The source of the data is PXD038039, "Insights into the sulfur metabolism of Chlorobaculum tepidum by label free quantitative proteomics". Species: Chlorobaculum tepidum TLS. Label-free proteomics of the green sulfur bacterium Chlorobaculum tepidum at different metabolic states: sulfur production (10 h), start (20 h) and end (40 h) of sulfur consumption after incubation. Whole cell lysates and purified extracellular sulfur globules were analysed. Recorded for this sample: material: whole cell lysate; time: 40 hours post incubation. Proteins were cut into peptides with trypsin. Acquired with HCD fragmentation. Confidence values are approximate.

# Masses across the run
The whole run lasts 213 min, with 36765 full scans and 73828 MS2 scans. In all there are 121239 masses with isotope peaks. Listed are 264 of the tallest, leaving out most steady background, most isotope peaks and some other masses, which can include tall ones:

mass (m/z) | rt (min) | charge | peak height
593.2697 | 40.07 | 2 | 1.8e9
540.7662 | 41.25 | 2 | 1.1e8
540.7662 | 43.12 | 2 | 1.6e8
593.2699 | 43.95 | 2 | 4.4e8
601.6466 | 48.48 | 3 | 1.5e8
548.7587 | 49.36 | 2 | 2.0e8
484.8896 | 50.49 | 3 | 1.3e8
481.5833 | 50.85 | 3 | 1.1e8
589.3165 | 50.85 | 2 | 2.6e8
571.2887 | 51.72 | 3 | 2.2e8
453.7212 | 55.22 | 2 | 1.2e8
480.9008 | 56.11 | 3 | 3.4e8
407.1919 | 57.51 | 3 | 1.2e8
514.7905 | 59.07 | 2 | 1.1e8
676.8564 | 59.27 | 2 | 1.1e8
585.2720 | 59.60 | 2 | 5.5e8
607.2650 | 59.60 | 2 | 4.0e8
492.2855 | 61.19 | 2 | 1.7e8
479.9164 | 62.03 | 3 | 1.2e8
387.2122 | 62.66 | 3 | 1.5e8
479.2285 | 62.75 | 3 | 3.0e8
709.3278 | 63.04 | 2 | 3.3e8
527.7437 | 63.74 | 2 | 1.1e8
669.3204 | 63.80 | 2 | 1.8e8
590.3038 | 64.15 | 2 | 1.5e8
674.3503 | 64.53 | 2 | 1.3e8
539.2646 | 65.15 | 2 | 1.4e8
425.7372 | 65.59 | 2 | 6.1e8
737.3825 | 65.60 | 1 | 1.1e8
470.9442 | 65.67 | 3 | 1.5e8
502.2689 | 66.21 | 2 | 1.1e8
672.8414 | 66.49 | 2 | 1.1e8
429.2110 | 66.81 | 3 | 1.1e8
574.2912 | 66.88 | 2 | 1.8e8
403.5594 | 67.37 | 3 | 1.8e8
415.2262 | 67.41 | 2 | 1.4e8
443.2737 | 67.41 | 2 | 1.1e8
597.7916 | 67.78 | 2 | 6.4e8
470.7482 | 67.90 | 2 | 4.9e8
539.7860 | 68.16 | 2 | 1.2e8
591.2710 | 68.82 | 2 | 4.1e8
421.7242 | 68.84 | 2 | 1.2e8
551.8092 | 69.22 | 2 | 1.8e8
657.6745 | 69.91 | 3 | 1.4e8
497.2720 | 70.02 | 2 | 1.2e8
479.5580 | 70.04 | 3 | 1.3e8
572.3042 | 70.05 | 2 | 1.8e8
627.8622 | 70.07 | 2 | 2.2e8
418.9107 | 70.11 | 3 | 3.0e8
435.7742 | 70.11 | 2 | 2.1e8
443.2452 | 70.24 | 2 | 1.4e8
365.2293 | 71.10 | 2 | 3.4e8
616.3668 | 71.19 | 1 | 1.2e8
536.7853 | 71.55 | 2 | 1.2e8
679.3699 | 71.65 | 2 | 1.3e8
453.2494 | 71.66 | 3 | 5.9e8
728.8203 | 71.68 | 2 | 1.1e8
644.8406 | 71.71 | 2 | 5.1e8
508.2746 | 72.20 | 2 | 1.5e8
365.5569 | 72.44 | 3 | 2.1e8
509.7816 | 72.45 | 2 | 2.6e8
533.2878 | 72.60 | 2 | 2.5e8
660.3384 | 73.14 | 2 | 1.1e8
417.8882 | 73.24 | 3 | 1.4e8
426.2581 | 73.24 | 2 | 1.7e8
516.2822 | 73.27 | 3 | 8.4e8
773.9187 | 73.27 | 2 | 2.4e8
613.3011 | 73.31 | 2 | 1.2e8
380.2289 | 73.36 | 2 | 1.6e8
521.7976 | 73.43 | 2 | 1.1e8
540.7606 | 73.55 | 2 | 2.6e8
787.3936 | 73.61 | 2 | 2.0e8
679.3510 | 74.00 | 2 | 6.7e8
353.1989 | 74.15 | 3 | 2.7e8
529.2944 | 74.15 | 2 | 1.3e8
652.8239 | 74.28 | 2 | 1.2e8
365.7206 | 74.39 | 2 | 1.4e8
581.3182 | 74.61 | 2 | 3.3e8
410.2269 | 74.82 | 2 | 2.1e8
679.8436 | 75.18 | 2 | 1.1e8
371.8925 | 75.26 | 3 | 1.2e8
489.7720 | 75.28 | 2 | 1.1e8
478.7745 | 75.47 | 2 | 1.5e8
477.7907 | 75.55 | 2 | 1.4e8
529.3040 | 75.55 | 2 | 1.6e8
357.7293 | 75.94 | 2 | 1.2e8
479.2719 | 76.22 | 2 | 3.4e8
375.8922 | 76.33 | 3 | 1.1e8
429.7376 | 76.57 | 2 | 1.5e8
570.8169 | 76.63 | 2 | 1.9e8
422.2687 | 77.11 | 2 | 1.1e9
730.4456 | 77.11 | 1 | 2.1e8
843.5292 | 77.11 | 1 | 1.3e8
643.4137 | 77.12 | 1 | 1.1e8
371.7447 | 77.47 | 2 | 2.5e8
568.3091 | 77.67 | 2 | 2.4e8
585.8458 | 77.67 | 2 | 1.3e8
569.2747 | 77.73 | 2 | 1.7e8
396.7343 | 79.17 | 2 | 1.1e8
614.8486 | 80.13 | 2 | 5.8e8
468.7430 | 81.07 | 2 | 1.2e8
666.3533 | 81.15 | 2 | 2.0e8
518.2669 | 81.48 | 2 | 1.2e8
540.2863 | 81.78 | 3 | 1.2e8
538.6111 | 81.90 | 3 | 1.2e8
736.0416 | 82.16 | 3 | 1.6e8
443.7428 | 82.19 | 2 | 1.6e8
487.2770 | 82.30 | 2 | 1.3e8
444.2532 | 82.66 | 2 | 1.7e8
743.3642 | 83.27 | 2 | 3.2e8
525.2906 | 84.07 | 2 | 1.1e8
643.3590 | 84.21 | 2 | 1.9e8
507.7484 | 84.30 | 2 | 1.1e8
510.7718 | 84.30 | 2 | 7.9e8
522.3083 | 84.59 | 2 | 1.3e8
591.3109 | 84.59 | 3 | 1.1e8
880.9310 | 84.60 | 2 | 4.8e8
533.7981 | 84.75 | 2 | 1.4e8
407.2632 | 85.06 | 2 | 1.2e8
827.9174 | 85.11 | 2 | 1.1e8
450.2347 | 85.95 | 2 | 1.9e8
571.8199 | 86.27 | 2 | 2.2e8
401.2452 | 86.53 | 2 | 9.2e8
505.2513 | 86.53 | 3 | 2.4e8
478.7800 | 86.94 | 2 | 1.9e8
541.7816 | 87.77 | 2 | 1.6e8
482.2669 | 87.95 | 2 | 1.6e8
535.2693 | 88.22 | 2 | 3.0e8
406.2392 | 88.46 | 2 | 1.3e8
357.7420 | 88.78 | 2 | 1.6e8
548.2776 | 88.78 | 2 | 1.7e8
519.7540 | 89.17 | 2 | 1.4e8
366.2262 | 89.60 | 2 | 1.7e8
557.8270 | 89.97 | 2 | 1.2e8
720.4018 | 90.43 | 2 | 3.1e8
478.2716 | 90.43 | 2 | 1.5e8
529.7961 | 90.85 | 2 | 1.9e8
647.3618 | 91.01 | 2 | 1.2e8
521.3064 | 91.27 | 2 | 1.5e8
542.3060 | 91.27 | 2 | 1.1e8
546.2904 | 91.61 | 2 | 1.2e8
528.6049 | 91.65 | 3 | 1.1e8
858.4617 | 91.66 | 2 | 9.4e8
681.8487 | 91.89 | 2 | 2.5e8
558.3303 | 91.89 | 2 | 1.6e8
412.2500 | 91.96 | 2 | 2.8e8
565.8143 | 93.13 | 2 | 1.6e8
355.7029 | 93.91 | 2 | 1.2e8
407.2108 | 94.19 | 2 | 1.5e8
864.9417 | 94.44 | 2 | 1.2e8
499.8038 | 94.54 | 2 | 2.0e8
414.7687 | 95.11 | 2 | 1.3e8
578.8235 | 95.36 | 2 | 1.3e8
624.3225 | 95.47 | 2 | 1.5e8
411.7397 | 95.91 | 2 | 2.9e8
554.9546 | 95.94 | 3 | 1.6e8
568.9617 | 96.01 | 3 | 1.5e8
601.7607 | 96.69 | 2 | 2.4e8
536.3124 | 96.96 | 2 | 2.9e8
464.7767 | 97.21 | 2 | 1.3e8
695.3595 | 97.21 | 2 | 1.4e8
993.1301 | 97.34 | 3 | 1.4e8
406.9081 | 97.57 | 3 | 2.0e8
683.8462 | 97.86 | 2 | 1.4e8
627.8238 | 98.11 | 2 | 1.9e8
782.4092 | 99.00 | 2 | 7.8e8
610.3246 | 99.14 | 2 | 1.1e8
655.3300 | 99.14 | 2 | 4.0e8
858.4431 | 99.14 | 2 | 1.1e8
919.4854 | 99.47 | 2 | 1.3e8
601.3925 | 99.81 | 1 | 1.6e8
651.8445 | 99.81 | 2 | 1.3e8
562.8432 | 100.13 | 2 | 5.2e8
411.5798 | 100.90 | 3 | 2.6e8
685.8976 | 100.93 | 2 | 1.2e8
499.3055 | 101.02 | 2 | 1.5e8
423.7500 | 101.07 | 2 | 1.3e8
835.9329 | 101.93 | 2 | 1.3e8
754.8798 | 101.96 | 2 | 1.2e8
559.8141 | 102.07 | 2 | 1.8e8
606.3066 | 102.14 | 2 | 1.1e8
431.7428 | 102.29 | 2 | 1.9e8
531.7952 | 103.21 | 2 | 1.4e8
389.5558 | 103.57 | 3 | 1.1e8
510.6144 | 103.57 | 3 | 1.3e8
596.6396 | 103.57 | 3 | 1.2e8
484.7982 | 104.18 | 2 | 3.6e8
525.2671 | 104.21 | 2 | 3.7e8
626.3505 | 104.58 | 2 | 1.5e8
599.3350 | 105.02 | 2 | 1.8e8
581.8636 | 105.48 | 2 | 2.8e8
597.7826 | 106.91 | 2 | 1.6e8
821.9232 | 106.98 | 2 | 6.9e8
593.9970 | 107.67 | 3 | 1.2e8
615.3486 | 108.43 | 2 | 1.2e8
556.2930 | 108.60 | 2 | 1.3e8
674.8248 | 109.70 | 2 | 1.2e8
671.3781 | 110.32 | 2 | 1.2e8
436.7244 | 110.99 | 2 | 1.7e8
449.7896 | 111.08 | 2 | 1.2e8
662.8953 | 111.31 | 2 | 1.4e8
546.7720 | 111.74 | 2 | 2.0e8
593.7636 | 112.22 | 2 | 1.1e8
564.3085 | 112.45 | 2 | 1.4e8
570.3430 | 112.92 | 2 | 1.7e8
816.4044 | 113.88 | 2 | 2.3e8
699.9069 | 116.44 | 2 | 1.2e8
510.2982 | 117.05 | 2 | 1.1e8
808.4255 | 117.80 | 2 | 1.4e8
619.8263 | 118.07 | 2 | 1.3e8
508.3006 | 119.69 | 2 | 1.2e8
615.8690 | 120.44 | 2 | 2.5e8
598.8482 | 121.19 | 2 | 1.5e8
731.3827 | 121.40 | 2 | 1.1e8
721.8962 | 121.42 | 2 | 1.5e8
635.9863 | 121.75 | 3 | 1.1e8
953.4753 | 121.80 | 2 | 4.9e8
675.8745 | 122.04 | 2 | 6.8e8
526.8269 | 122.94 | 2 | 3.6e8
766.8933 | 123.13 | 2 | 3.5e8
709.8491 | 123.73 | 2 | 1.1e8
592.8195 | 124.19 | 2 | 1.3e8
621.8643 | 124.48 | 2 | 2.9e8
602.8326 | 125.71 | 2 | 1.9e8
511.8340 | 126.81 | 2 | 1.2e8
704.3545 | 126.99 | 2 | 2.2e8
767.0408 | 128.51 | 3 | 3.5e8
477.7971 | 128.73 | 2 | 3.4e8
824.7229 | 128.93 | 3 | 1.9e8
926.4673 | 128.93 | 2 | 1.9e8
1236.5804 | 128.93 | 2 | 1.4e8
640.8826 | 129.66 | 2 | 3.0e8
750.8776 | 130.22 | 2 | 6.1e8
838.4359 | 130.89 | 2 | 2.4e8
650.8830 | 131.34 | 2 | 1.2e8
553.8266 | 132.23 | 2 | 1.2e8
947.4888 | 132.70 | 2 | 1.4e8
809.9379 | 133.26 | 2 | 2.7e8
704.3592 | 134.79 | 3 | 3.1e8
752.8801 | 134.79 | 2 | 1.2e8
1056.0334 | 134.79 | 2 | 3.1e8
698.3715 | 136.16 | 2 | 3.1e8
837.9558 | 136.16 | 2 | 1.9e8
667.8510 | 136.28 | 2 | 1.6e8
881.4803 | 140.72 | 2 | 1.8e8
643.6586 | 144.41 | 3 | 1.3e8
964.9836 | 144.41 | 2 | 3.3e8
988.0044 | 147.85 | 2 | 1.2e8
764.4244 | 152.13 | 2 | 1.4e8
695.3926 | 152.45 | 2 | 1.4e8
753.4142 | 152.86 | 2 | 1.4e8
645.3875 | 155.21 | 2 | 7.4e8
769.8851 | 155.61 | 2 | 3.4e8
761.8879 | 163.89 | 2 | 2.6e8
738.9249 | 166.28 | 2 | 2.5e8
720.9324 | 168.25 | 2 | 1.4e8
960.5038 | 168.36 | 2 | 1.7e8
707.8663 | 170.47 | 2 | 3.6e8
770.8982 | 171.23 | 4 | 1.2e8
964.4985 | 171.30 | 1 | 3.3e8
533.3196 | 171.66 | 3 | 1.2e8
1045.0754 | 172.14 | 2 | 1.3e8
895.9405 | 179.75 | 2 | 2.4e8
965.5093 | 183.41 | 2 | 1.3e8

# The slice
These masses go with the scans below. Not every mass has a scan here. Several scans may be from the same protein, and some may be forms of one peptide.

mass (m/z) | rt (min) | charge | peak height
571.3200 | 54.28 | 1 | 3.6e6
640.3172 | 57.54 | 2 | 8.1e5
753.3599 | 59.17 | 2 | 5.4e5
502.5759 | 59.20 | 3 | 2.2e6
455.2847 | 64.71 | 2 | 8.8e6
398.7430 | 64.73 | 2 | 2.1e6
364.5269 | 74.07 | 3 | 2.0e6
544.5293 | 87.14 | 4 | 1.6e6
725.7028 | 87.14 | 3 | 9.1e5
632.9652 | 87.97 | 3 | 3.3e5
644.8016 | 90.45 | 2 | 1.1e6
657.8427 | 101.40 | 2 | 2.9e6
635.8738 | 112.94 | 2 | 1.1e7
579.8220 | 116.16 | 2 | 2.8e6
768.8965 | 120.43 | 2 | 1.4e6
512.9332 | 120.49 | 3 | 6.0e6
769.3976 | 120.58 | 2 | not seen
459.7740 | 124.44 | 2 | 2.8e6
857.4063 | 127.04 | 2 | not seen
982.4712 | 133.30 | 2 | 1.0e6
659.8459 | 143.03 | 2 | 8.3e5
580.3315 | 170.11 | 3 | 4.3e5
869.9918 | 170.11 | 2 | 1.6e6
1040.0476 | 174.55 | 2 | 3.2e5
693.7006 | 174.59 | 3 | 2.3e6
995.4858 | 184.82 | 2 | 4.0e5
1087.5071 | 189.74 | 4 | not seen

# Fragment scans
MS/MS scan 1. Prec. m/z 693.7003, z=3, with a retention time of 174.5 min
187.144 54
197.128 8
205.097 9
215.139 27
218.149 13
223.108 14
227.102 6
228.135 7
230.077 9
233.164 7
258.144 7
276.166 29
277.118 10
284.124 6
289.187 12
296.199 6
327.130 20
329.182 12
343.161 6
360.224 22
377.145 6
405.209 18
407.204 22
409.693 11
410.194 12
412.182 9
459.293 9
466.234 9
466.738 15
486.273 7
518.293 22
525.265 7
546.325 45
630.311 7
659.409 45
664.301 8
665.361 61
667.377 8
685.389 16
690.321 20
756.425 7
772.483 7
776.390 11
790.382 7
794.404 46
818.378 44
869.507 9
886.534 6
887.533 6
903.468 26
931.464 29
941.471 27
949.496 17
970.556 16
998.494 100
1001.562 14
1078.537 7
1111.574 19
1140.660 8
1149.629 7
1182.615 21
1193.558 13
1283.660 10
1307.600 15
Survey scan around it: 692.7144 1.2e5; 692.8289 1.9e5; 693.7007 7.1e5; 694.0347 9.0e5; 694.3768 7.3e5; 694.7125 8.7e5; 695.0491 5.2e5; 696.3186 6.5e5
Rank 1: SYRPGEQLFDNLISVAAAK
Certainty: high
Not ruled out: none
Ions assigned: y2 218.149, y3 289.187, y4 360.224, y5 459.293, y6 546.325, y7 659.409, y9 886.534, y10 1001.562, b3 407.204, b6 690.321, b7 818.378, b7^2 409.693, b8 931.464, b8^2 466.234, b9 1078.537, b10 1193.558, b11 1307.600, y9-NH3 869.507, a2 223.108, a7 790.382, a8 903.468, internal SVA 258.144, internal PGE 284.124, internal SVAA 329.182, internal DNL 343.161, internal FDN 377.145, internal PGEQ 412.182, internal PGEQL 525.265, b7^2 iso1 410.194, y9 iso1 887.533
Looks chimeric with: TLIDKNITALGFEFIETR, charge 3, m/z 694.38; its peaks: b2 215.139, y2 276.166, y3 405.209, y4 518.293, y5 665.361, b6 685.389, y6 794.404, y7 941.471, b9 970.556, y8 998.494, y9 1111.574, b11 1140.660, y10 1182.615, y11 1283.660

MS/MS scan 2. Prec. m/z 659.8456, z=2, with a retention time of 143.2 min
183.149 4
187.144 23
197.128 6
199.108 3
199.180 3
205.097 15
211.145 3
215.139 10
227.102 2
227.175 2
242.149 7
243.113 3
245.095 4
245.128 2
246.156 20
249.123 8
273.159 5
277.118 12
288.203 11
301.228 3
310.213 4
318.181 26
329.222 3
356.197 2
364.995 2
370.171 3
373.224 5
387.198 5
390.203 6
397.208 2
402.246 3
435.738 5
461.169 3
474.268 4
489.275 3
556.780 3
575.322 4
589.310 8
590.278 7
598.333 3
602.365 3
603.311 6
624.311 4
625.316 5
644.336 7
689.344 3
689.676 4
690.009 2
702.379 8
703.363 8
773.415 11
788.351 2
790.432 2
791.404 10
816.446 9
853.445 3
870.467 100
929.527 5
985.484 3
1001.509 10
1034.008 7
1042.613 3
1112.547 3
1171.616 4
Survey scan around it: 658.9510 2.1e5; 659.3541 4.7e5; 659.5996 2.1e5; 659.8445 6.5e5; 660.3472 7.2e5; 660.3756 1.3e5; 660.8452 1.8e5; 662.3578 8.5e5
Rank 1: FGLMPAVELDAR
Certainty: high
Not ruled out: none
Ions assigned: y2 246.156, y4 474.268, y5 603.311, y6 702.379, y7 773.415, y8 870.467, y8^2 435.738, y9 1001.509, y11 1171.616, b2 205.097, b3 318.181, y8-NH3 853.445, internal PAVE 397.208, internal PAVELD 625.316
Looks chimeric with: VTHLFVPM(+15.99)ASGAM(+15.99)ISGIGR, charge 3, m/z 659.34; its peaks: y4 402.246, y5 489.275, b5 598.333, y6 602.365

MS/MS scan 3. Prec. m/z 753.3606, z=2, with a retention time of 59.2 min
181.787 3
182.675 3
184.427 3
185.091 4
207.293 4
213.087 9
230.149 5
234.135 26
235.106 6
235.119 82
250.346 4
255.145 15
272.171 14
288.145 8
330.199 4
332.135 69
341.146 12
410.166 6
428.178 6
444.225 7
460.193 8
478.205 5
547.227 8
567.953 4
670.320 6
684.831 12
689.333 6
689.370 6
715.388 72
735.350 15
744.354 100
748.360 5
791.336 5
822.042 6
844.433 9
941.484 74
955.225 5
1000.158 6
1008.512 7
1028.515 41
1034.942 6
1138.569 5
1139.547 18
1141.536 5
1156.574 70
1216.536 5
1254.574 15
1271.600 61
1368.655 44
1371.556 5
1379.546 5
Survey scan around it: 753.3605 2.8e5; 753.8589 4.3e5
Rank 1: HPDQSPEPAFQPR
Certainty: high
Not ruled out: none
Ions assigned: y2 272.171, y6 715.388, y7 844.433, y8 941.484, y9 1028.515, y10 1156.574, y11 1271.600, y12 1368.655, y12^2 684.831, b2 235.119, b4 478.205, b7 791.336, y2-NH3 255.145, y10-H2O 1138.569, y10-NH3 1139.547, y11-NH3 1254.574, b3-H2O 332.135, b4-H2O 460.193, b5-H2O 547.227, b11-H2O 1216.536, prec-H2O^2 744.354, internal SP 185.091, internal PD 213.087, internal PDQ 341.146, internal PDQS 428.178, internal PAFQ 444.225, internal PEPAFQ 670.320

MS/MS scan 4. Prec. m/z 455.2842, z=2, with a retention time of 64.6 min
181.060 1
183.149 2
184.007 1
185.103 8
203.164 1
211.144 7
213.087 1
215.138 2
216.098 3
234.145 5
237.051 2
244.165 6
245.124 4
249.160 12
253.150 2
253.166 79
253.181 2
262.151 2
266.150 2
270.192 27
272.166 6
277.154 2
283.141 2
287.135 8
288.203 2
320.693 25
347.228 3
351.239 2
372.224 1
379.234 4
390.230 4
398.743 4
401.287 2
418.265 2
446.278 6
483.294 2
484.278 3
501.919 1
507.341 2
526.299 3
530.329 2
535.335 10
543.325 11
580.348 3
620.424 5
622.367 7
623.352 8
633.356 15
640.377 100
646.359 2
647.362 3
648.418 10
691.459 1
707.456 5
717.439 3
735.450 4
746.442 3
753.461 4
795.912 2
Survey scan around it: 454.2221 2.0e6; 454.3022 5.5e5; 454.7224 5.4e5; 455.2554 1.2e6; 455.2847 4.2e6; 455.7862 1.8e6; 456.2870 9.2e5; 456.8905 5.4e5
Rank 1: LRPPAISR
Certainty: high
Not ruled out: none
Ions assigned: y2 262.151, y5 543.325, y5^2 272.166, y6 640.377, y6^2 320.693, y7^2 398.743, b2 270.192, b5 535.335, b6 648.418, b7 735.450, y2-NH3 245.124, y5-NH3 526.299, y6-H2O 622.367, y6-NH3 623.352, y7-NH3^2 390.230, b2-NH3 253.166, b7-H2O 717.439, a5 507.341, a6 620.424, a7 707.456, internal PPA 266.150, internal PPAI 379.234

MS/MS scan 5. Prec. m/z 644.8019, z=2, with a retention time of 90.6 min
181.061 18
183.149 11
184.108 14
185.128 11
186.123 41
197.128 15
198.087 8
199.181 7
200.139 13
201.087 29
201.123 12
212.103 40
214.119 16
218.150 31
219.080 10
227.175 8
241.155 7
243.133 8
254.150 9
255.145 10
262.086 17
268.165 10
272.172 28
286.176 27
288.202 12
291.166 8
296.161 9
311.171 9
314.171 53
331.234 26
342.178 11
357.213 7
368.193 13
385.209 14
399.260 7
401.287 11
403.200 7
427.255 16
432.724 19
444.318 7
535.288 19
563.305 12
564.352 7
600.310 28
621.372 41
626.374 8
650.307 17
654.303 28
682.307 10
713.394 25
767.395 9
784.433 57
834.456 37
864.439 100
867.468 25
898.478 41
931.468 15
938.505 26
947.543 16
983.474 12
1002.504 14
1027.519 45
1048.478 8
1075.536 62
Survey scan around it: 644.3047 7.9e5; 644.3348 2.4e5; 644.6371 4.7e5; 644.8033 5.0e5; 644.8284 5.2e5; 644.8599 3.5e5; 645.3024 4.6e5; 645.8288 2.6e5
Rank 1: NM(+15.99)ENYGYLIR
Certainty: high
Not ruled out: none
Ions assigned: y2 288.202, y3 401.287, y4 564.352, y5 621.372, y6 784.433, y7 898.478, y8 1027.519, b2 262.086, b2-CH4SO 198.087
Looks chimeric with: TALAM(+15.99)ALAQEPR, charge 2, m/z 644.34; its peaks: y2 272.172, b3 286.176, b4 357.213, y5 600.310, y6 713.394, y8 931.468, y9 1002.504

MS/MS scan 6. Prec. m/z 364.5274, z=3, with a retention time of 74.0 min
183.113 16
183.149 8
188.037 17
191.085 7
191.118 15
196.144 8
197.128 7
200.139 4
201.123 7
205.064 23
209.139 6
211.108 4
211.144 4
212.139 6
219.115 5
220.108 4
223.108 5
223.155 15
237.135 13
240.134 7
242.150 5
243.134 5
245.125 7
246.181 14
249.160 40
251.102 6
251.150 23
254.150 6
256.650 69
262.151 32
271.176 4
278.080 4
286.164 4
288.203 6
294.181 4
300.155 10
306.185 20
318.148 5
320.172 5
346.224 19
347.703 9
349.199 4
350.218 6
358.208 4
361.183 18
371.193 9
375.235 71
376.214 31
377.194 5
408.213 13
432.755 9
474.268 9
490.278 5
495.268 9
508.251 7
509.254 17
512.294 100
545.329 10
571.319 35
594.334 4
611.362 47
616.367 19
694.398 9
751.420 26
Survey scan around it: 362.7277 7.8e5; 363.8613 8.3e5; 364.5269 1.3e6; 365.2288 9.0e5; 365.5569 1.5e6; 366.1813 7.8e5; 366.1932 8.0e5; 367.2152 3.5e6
Rank 1: YLGM(+15.99)VHLSR
Certainty: high
Not ruled out: none
Ions assigned: y2 262.151, y3 375.235, y4 512.294, y4^2 256.650, y5 611.362, y5^2 306.185, y7^2 408.213, y2-NH3 245.125, y3-NH3 358.208, y4-NH3 495.268, y5-NH3 594.334, y6-CH4SO 694.398, y6-NH3^2 371.193, y7-CH4SO 751.420, y7-CH4SO^2 376.214, a2 249.160, internal LS-H2O 183.113, internal LS 201.123, internal GM(+15.99) 205.064, internal VH-CO 209.139, internal HL-CO 223.155, internal VH 237.135, internal HL 251.150, internal LGM(+15.99) 318.148, internal VHL 350.218

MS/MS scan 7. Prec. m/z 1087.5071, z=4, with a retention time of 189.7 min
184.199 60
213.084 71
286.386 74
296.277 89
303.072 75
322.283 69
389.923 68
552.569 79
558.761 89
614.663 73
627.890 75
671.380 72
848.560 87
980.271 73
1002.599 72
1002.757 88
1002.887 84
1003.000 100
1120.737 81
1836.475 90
Rank 1: not identified

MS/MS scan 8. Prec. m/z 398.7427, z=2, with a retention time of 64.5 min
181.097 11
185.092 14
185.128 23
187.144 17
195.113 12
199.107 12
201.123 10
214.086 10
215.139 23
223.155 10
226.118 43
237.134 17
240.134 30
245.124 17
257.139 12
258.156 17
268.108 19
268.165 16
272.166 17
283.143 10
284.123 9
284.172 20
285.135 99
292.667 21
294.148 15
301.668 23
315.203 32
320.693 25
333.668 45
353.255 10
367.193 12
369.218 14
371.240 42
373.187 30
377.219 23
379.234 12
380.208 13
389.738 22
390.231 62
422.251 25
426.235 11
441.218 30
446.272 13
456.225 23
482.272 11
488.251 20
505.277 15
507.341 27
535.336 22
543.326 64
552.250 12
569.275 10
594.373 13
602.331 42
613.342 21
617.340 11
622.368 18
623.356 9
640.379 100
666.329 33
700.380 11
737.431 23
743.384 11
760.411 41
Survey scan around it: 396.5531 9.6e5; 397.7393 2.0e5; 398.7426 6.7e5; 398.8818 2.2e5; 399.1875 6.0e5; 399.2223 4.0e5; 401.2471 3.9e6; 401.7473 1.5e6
Against scan 4, this peptide measures about 113.08 Da lighter. The two peak together, so the shorter may have broken off the longer in the ion source. The peaks in common include that scan's y5, y5^2, y6 and y6^2. Shifted by that mass: scan 4's b5 to 422.251 (b4 here), b6 to 535.336 (b5 here), b7 to 622.368 (b6 here).
Rank 1: RPPAISR
Certainty: high
Not ruled out: none
Ions assigned: y4 446.272, y5 543.326, y5^2 272.166, y6 640.379, y6^2 320.693, b4 422.251, b5 535.336, b6 622.368, y2-NH3 245.124, y6-NH3 623.356, b2-NH3 237.134, a5 507.341, a6 594.373, prec-H2O^2 389.738, prec-NH3^2 390.231, internal PPAI 379.234

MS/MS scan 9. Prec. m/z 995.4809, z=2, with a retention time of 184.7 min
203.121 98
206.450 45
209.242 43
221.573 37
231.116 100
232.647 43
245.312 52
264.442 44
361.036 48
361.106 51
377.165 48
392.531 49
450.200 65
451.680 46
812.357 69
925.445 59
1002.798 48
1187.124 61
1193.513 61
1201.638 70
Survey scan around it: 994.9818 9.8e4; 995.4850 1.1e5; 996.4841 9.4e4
Rank 1: unassigned

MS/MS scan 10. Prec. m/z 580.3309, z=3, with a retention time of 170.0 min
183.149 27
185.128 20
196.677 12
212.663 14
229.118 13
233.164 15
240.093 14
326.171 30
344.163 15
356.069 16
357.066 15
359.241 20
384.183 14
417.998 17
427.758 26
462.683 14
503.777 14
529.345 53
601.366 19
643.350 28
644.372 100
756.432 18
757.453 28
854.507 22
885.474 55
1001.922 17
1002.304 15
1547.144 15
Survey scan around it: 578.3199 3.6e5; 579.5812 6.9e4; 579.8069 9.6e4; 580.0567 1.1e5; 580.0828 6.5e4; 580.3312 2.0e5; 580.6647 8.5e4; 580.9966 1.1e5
Rank 1: LPVM(+15.99)SVLEPLDAVALR
Certainty: fairly high
Not ruled out: none
Ions assigned: y3 359.241, y5 529.345, y6 644.372, y7 757.453, y8 854.507, y8^2 427.758, b6 643.350, b7 756.432, b8 885.474, a2 183.149, internal AL 185.128, internal LD 229.118, internal PLD 326.171, internal PVM(+15.99) 344.163

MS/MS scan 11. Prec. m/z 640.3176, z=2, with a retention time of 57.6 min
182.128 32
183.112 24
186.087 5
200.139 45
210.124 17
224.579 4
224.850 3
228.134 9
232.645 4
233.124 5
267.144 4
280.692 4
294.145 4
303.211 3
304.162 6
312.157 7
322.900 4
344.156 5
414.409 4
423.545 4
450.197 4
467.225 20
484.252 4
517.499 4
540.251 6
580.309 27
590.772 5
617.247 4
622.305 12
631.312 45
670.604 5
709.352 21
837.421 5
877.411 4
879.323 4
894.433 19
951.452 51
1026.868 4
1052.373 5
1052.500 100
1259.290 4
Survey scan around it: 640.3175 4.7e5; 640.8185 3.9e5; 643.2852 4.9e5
Rank 1: QVTGGQELYER
Certainty: high
Not ruled out: none
Ions assigned: y2 304.162, y3 467.225, y4 580.309, y5 709.352, y7 894.433, y8 951.452, y9 1052.500, b2 228.134, y3-NH3 450.197, y7-NH3 877.411, b2-H2O 210.124, b3-NH3 312.157, a2 200.139, prec-H2O^2 631.312, internal GQ 186.087, internal TGGQ 344.156

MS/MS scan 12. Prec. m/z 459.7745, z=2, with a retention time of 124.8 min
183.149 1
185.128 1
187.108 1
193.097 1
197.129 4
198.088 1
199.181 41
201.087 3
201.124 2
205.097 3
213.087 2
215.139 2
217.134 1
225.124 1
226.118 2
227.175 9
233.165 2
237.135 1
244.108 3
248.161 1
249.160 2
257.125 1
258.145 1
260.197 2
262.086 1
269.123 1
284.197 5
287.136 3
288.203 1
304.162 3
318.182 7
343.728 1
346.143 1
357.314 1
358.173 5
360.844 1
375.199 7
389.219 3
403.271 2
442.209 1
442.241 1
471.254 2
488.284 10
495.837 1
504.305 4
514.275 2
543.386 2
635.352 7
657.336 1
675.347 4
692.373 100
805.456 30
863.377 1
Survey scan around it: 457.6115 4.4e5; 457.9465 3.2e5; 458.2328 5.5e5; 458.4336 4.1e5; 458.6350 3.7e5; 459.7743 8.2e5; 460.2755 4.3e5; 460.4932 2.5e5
Rank 1: ILGFLAER
Certainty: high
Not ruled out: none
Ions assigned: y2 304.162, y3 375.199, y4 488.284, y5 635.352, y5^2 318.182, y6 692.373, y7 805.456, b2 227.175, b3 284.197, y2-NH3 287.136, y3-NH3 358.173, y4-NH3 471.254, y6-NH3 675.347, a2 199.181, internal LA 185.128, internal AE 201.087, internal GF 205.097, internal GFLA 389.219

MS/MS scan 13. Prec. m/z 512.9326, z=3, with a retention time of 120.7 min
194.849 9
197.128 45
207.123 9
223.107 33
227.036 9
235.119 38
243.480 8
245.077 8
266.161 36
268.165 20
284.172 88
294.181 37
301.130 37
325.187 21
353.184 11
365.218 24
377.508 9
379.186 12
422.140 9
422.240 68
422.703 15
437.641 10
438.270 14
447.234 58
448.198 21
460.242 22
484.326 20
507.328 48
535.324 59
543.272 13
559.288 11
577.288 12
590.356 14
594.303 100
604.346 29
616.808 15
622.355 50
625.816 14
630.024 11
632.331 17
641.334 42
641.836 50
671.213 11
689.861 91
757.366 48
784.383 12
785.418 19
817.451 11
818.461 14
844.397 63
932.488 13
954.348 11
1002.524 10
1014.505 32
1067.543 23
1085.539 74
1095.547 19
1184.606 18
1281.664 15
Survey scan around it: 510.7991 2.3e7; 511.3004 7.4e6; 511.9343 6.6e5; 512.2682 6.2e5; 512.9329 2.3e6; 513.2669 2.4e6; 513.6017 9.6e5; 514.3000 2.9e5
Rank 1: SAPPVAGLSYFYHK
Certainty: high
Not ruled out: none
Ions assigned: y2 284.172, y3 447.234, y4 594.303, y5 757.366, y5^2 379.186, y6 844.397, y6^2 422.703, y8 1014.505, y9 1085.539, y9^2 543.272, y10 1184.606, y11 1281.664, y11^2 641.334, y12^2 689.861, y12^3 460.242, b4 353.184, y2-H2O 266.161, y11-H2O^2 632.331, a4 325.187, internal PV 197.128, internal PVA 268.165, internal PPV 294.181, internal YH 301.130, internal APPV 365.218, internal PPVAG 422.240, internal PVAGL 438.270, internal FYH 448.198, internal PPVAGL 535.324, y11^2 iso1 641.836

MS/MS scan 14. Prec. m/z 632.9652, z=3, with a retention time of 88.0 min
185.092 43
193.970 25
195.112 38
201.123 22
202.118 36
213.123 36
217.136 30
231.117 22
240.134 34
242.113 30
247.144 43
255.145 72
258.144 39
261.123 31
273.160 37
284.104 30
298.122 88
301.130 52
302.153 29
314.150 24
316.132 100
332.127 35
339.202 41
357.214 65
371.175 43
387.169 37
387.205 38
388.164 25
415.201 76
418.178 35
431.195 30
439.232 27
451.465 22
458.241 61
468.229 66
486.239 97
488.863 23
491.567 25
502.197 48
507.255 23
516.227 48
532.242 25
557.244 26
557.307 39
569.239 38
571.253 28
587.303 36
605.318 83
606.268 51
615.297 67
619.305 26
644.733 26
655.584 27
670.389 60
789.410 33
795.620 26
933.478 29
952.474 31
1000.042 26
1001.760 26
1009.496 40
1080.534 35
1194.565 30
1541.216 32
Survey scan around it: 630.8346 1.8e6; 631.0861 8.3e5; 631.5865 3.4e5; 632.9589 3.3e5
Rank 1: YHSAFPNAGYDELREK
Certainty: high
Not ruled out: none
Ions assigned: y6 789.410, y7 952.474, y8 1009.496, y9 1080.534, b2 301.130, b3 388.164, b5 606.268, y2-H2O 258.144, y7-NH3^2 468.229

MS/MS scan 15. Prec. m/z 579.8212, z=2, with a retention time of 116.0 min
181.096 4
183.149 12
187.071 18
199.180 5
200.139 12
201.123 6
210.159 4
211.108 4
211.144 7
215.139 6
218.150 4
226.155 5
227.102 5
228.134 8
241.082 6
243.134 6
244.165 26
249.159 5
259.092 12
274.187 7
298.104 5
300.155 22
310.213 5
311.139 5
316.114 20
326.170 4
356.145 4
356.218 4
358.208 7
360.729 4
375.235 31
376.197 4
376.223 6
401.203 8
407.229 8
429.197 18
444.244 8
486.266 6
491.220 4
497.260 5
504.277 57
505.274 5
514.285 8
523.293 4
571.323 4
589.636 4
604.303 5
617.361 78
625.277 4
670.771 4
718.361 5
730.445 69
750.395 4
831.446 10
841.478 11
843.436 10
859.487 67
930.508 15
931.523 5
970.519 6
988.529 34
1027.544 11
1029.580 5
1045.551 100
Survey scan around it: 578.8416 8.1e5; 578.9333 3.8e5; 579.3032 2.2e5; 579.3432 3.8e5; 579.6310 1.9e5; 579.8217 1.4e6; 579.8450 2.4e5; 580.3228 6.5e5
Rank 1: LGEELLETVR
Certainty: high
Not ruled out: none
Ions assigned: y2 274.187, y3 375.235, y4 504.277, y5 617.361, y6 730.445, y7 859.487, y8 988.529, y9 1045.551, b3 300.155, b4 429.197, y3-NH3 358.208, y4-H2O 486.266, y7-H2O 841.478, y8-H2O 970.519, y9-H2O 1027.544, a4 401.203, internal GE 187.071, internal TV 201.123, internal EL-CO 215.139, internal EE-H2O 241.082, internal EL 243.134, internal EE 259.092, internal GEE-H2O 298.104, internal GEE 316.114, internal ELL 356.218

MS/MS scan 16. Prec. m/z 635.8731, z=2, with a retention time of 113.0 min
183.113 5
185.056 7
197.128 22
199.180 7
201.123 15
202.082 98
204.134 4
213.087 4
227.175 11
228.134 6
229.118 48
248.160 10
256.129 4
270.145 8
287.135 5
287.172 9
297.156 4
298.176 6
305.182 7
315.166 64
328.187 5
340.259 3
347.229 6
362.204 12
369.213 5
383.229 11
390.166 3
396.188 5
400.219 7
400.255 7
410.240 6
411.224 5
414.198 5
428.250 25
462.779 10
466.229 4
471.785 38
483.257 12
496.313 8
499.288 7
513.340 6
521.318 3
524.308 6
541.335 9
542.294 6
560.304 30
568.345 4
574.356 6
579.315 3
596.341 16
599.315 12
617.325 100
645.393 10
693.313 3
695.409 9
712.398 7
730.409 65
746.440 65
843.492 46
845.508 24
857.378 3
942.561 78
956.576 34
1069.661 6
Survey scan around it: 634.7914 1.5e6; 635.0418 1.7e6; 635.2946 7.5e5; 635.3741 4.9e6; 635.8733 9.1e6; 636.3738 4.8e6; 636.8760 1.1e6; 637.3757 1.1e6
Rank 1: SNILLIGPTGTGK
Certainty: high
Not ruled out: none
Ions assigned: y2 204.134, y3 305.182, y4 362.204, y6 560.304, y7 617.325, y8 730.409, y9 843.492, y10 956.576, y11 1069.661, b2 202.082, b3 315.166, b4 428.250, b5 541.335, y6-H2O 542.294, y7-H2O 599.315, y8-H2O 712.398, b2-NH3 185.056, b3-H2O 297.156, b4-H2O 410.240, b4-NH3 411.224, b5-NH3 524.308, a3 287.172, a4 400.255, a5 513.340, internal IL-CO 199.180, internal IL 227.175, internal NI 228.134, internal GPT 256.129, internal ILL 340.259, internal IGPT 369.213, internal PTGTG 414.198
Looks chimeric with: LDVPVTANIVTK, charge 2, m/z 635.37; its peaks: b2 229.118, y2 248.160, b3 328.187, y3 347.229, y5 574.356, y6 645.393, y7 746.440, y8 845.508, y9 942.561

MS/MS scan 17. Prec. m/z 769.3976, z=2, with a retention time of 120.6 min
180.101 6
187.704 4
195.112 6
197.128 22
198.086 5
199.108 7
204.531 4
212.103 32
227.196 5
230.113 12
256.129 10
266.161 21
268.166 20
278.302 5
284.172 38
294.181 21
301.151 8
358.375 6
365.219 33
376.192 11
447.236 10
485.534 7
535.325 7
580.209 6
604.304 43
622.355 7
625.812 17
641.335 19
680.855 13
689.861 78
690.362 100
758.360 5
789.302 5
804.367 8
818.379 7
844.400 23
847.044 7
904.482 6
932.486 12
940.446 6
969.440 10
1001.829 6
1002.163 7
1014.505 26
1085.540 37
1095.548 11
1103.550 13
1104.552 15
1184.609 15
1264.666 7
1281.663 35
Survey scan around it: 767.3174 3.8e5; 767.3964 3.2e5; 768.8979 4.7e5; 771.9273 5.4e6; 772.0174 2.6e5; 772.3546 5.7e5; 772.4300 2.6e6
Rank 1: SAPPVAGLSYFYHK as its M+1 isotope
Certainty: high
Not ruled out: none
Ions assigned: y2 284.172, y3 447.236, y6 844.400, y8 1014.505, y9 1085.540, y10 1184.609, y11 1281.663, y11^2 641.335, y12^2 689.861, b3 256.129, y2-H2O 266.161, y12-H2O^2 680.855, internal PVA 268.166, internal PPV 294.181, internal APPV 365.219, internal PPVAGL 535.325, y12^2 iso1 690.362

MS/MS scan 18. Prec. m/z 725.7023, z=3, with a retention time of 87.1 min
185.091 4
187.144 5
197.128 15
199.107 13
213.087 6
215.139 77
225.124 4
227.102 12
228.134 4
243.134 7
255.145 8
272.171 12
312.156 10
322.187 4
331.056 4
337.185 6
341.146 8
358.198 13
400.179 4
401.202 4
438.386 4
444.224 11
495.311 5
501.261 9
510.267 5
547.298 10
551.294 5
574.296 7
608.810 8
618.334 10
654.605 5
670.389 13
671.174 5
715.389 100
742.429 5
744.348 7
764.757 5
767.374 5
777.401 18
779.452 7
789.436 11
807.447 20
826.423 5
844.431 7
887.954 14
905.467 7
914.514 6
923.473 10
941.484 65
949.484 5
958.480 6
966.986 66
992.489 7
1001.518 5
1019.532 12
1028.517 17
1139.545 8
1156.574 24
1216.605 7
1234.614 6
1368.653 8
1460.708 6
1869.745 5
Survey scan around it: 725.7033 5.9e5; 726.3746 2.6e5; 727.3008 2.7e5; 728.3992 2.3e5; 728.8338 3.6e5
Relative to scan 3, the neutral mass is about 669.38 Da heavier. Recurring here: scan 3's y2, y6, y7, y8, y9, y10 and y12. Shifted by that mass: scan 3's b7 to 1460.708 (b13 here).
Rank 1: EISAIRHPDQSPEPAFQPR
Certainty: high
Not ruled out: none
Ions assigned: y2 272.171, y4 547.298, y5 618.334, y6 715.389, y6^2 358.198, y7 844.431, y8 941.484, y9 1028.517, y10 1156.574, y12 1368.653, y15^2 887.954, y16^2 923.473, y17^2 966.986, b2 243.134, b4 401.202, b6 670.389, b7 807.447, b9 1019.532, b9^2 510.267, b10^2 574.296, b11 1234.614, b13 1460.708, y2-NH3 255.145, y7-H2O 826.423, y10-NH3 1139.545, y13-H2O^2 744.348, y17-NH3^2 958.480, b2-H2O 225.124, b3-H2O 312.156, b7-H2O 789.436, b9-H2O 1001.518, b9-H2O^2 501.261, b11-H2O 1216.605, b11-H2O^2 608.810, b18-NH3^2 992.489, a2 215.139, a7 779.452, internal SP 185.091, internal PE-CO 199.107, internal PD 213.087, internal PE 227.102, internal PDQ 341.146, internal PAFQ 444.224

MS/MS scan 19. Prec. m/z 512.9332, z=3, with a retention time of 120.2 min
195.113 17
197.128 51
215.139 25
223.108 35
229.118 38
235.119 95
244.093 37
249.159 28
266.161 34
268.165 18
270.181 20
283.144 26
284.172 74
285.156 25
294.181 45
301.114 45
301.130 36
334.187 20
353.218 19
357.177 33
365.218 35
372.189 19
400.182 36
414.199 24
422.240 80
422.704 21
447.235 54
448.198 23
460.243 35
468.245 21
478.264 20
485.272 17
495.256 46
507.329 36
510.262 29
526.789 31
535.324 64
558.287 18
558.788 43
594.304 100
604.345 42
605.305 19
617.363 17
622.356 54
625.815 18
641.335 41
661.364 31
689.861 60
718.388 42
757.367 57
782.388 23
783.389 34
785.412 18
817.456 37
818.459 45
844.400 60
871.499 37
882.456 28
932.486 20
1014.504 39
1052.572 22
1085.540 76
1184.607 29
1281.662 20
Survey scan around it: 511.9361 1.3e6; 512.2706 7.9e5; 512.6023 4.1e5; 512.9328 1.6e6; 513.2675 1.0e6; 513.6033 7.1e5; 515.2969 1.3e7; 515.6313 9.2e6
The same precursor as scan 13. Recurring here: scan 13's y6^2, y8, y9, y10, y11, y11^2, y12^2 and y12^3.
Rank 1: SAPPVAGLSYFYHK
Certainty: high
Not ruled out: none
Ions assigned: y2 284.172, y3 447.235, y4 594.304, y5 757.367, y6 844.400, y6^2 422.704, y8 1014.504, y9 1085.540, y10 1184.607, y11 1281.662, y11^2 641.335, y12^2 689.861, y12^3 460.243, y2-H2O 266.161, internal PVA 268.165, internal PPV 294.181, internal APPV 365.218, internal PPVAG 422.240, internal FYH 448.198, internal PPVAGL 535.324

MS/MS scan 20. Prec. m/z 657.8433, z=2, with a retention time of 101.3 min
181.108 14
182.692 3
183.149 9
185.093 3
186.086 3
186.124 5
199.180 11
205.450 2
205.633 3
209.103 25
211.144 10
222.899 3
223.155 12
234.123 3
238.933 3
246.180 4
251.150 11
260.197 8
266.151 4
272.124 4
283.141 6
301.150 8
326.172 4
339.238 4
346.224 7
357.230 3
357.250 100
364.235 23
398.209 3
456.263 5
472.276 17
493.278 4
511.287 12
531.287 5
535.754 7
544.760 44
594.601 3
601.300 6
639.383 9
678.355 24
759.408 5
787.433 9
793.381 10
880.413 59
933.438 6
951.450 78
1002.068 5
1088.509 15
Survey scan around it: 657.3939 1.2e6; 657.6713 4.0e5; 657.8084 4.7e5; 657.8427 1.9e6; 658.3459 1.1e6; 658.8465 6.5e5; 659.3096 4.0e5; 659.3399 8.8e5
Rank 1: LLHASDFNLER
Certainty: high
Not ruled out: none
Ions assigned: y4 531.287, y5 678.355, y6 793.381, y7 880.413, y8 951.450, y9 1088.509, y9^2 544.760, y10^2 601.300, b3 364.235, y8-H2O 933.438, y9-H2O^2 535.754, b3-H2O 346.224, a2 199.180, internal HA-CO 181.108, internal HA 209.103, internal LH-CO 223.155, internal LH 251.150

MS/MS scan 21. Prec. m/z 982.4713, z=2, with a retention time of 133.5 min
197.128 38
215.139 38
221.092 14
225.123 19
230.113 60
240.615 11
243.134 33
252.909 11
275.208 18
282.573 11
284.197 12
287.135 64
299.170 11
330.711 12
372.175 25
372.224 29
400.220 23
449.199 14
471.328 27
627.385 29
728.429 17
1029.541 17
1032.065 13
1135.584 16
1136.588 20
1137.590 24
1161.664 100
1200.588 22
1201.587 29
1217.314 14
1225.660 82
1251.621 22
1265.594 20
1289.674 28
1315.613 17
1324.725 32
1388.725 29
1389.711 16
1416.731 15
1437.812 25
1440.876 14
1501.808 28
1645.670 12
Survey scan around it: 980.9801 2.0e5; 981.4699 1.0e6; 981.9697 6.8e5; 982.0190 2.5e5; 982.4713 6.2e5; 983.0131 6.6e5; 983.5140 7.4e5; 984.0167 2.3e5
Rank 1: no confident match

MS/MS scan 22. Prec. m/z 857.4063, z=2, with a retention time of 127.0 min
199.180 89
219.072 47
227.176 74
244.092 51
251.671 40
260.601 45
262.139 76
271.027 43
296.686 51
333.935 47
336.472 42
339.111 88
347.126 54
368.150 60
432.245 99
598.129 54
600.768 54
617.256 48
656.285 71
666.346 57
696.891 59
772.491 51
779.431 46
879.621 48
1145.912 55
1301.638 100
Rank 1: unassigned

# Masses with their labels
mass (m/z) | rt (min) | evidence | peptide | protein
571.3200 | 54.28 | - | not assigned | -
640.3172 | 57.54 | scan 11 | QVTGGQELYER | Cytochrome c, putative (Q8KBQ1)
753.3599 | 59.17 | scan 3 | HPDQSPEPAFQPR | clpX
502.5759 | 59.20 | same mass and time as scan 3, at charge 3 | HPDQSPEPAFQPR | clpX
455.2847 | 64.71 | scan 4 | LRPPAISR | Cytochrome c, putative (Q8KBQ1)
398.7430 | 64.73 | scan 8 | RPPAISR | Cytochrome c, putative (Q8KBQ1)
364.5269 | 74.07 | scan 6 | YLGM(+15.99)VHLSR | CBS domain-containing protein (Q8KDJ9)
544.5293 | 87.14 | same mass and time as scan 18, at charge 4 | EISAIRHPDQSPEPAFQPR | clpX
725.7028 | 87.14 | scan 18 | EISAIRHPDQSPEPAFQPR | clpX
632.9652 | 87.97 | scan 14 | YHSAFPNAGYDELREK | CBS domain-containing protein (Q8KDJ9)
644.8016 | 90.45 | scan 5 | NM(+15.99)ENYGYLIR | CBS domain-containing protein (Q8KDJ9)
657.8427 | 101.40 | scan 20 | LLHASDFNLER | clpX
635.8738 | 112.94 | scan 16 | SNILLIGPTGTGK | clpX
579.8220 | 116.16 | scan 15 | LGEELLETVR | CBS domain-containing protein (Q8KDJ9)
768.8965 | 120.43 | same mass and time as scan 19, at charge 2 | SAPPVAGLSYFYHK | Cytochrome c, putative (Q8KBQ1)
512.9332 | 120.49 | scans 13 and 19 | SAPPVAGLSYFYHK | Cytochrome c, putative (Q8KBQ1)
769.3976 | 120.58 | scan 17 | SAPPVAGLSYFYHK as its M+1 isotope | Cytochrome c, putative (Q8KBQ1)
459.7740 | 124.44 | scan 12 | ILGFLAER | CBS domain-containing protein (Q8KDJ9)
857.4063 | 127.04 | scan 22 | not assigned | -
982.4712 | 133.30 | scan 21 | not assigned | -
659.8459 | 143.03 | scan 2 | FGLMPAVELDAR | Cytochrome c, putative (Q8KBQ1)
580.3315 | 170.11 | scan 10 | LPVM(+15.99)SVLEPLDAVALR | clpX
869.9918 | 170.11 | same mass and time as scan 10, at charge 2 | LPVM(+15.99)SVLEPLDAVALR | clpX
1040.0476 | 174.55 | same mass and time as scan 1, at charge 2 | SYRPGEQLFDNLISVAAAK | CBS domain-containing protein (Q8KDJ9)
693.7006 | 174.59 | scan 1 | SYRPGEQLFDNLISVAAAK | CBS domain-containing protein (Q8KDJ9)
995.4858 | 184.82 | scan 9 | not assigned | -
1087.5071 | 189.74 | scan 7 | not assigned | -

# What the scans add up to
- Scans 1, 5, 6, 12, 14 and 15: 6 peptides of CBS domain-containing protein (CT1051, Q8KDJ9). These scans cover residues 45-53, 68-96, 118-125 and 189-214 of its 224 residues.
- Scans 2, 4, 8, 11, 13, 17 and 19: 5 peptides of Cytochrome c, putative (CT1734, Q8KBQ1). These scans cover residues 29-39, 53-66 and 92-111 of its 136 residues.
- Scans 3, 10, 16, 18 and 20: 5 peptides of ATP-dependent Clp protease ATP-binding subunit ClpX (clpX, Q8KFC3). These scans cover residues 62-80, 132-144, 184-194 and 325-340 of its 439 residues.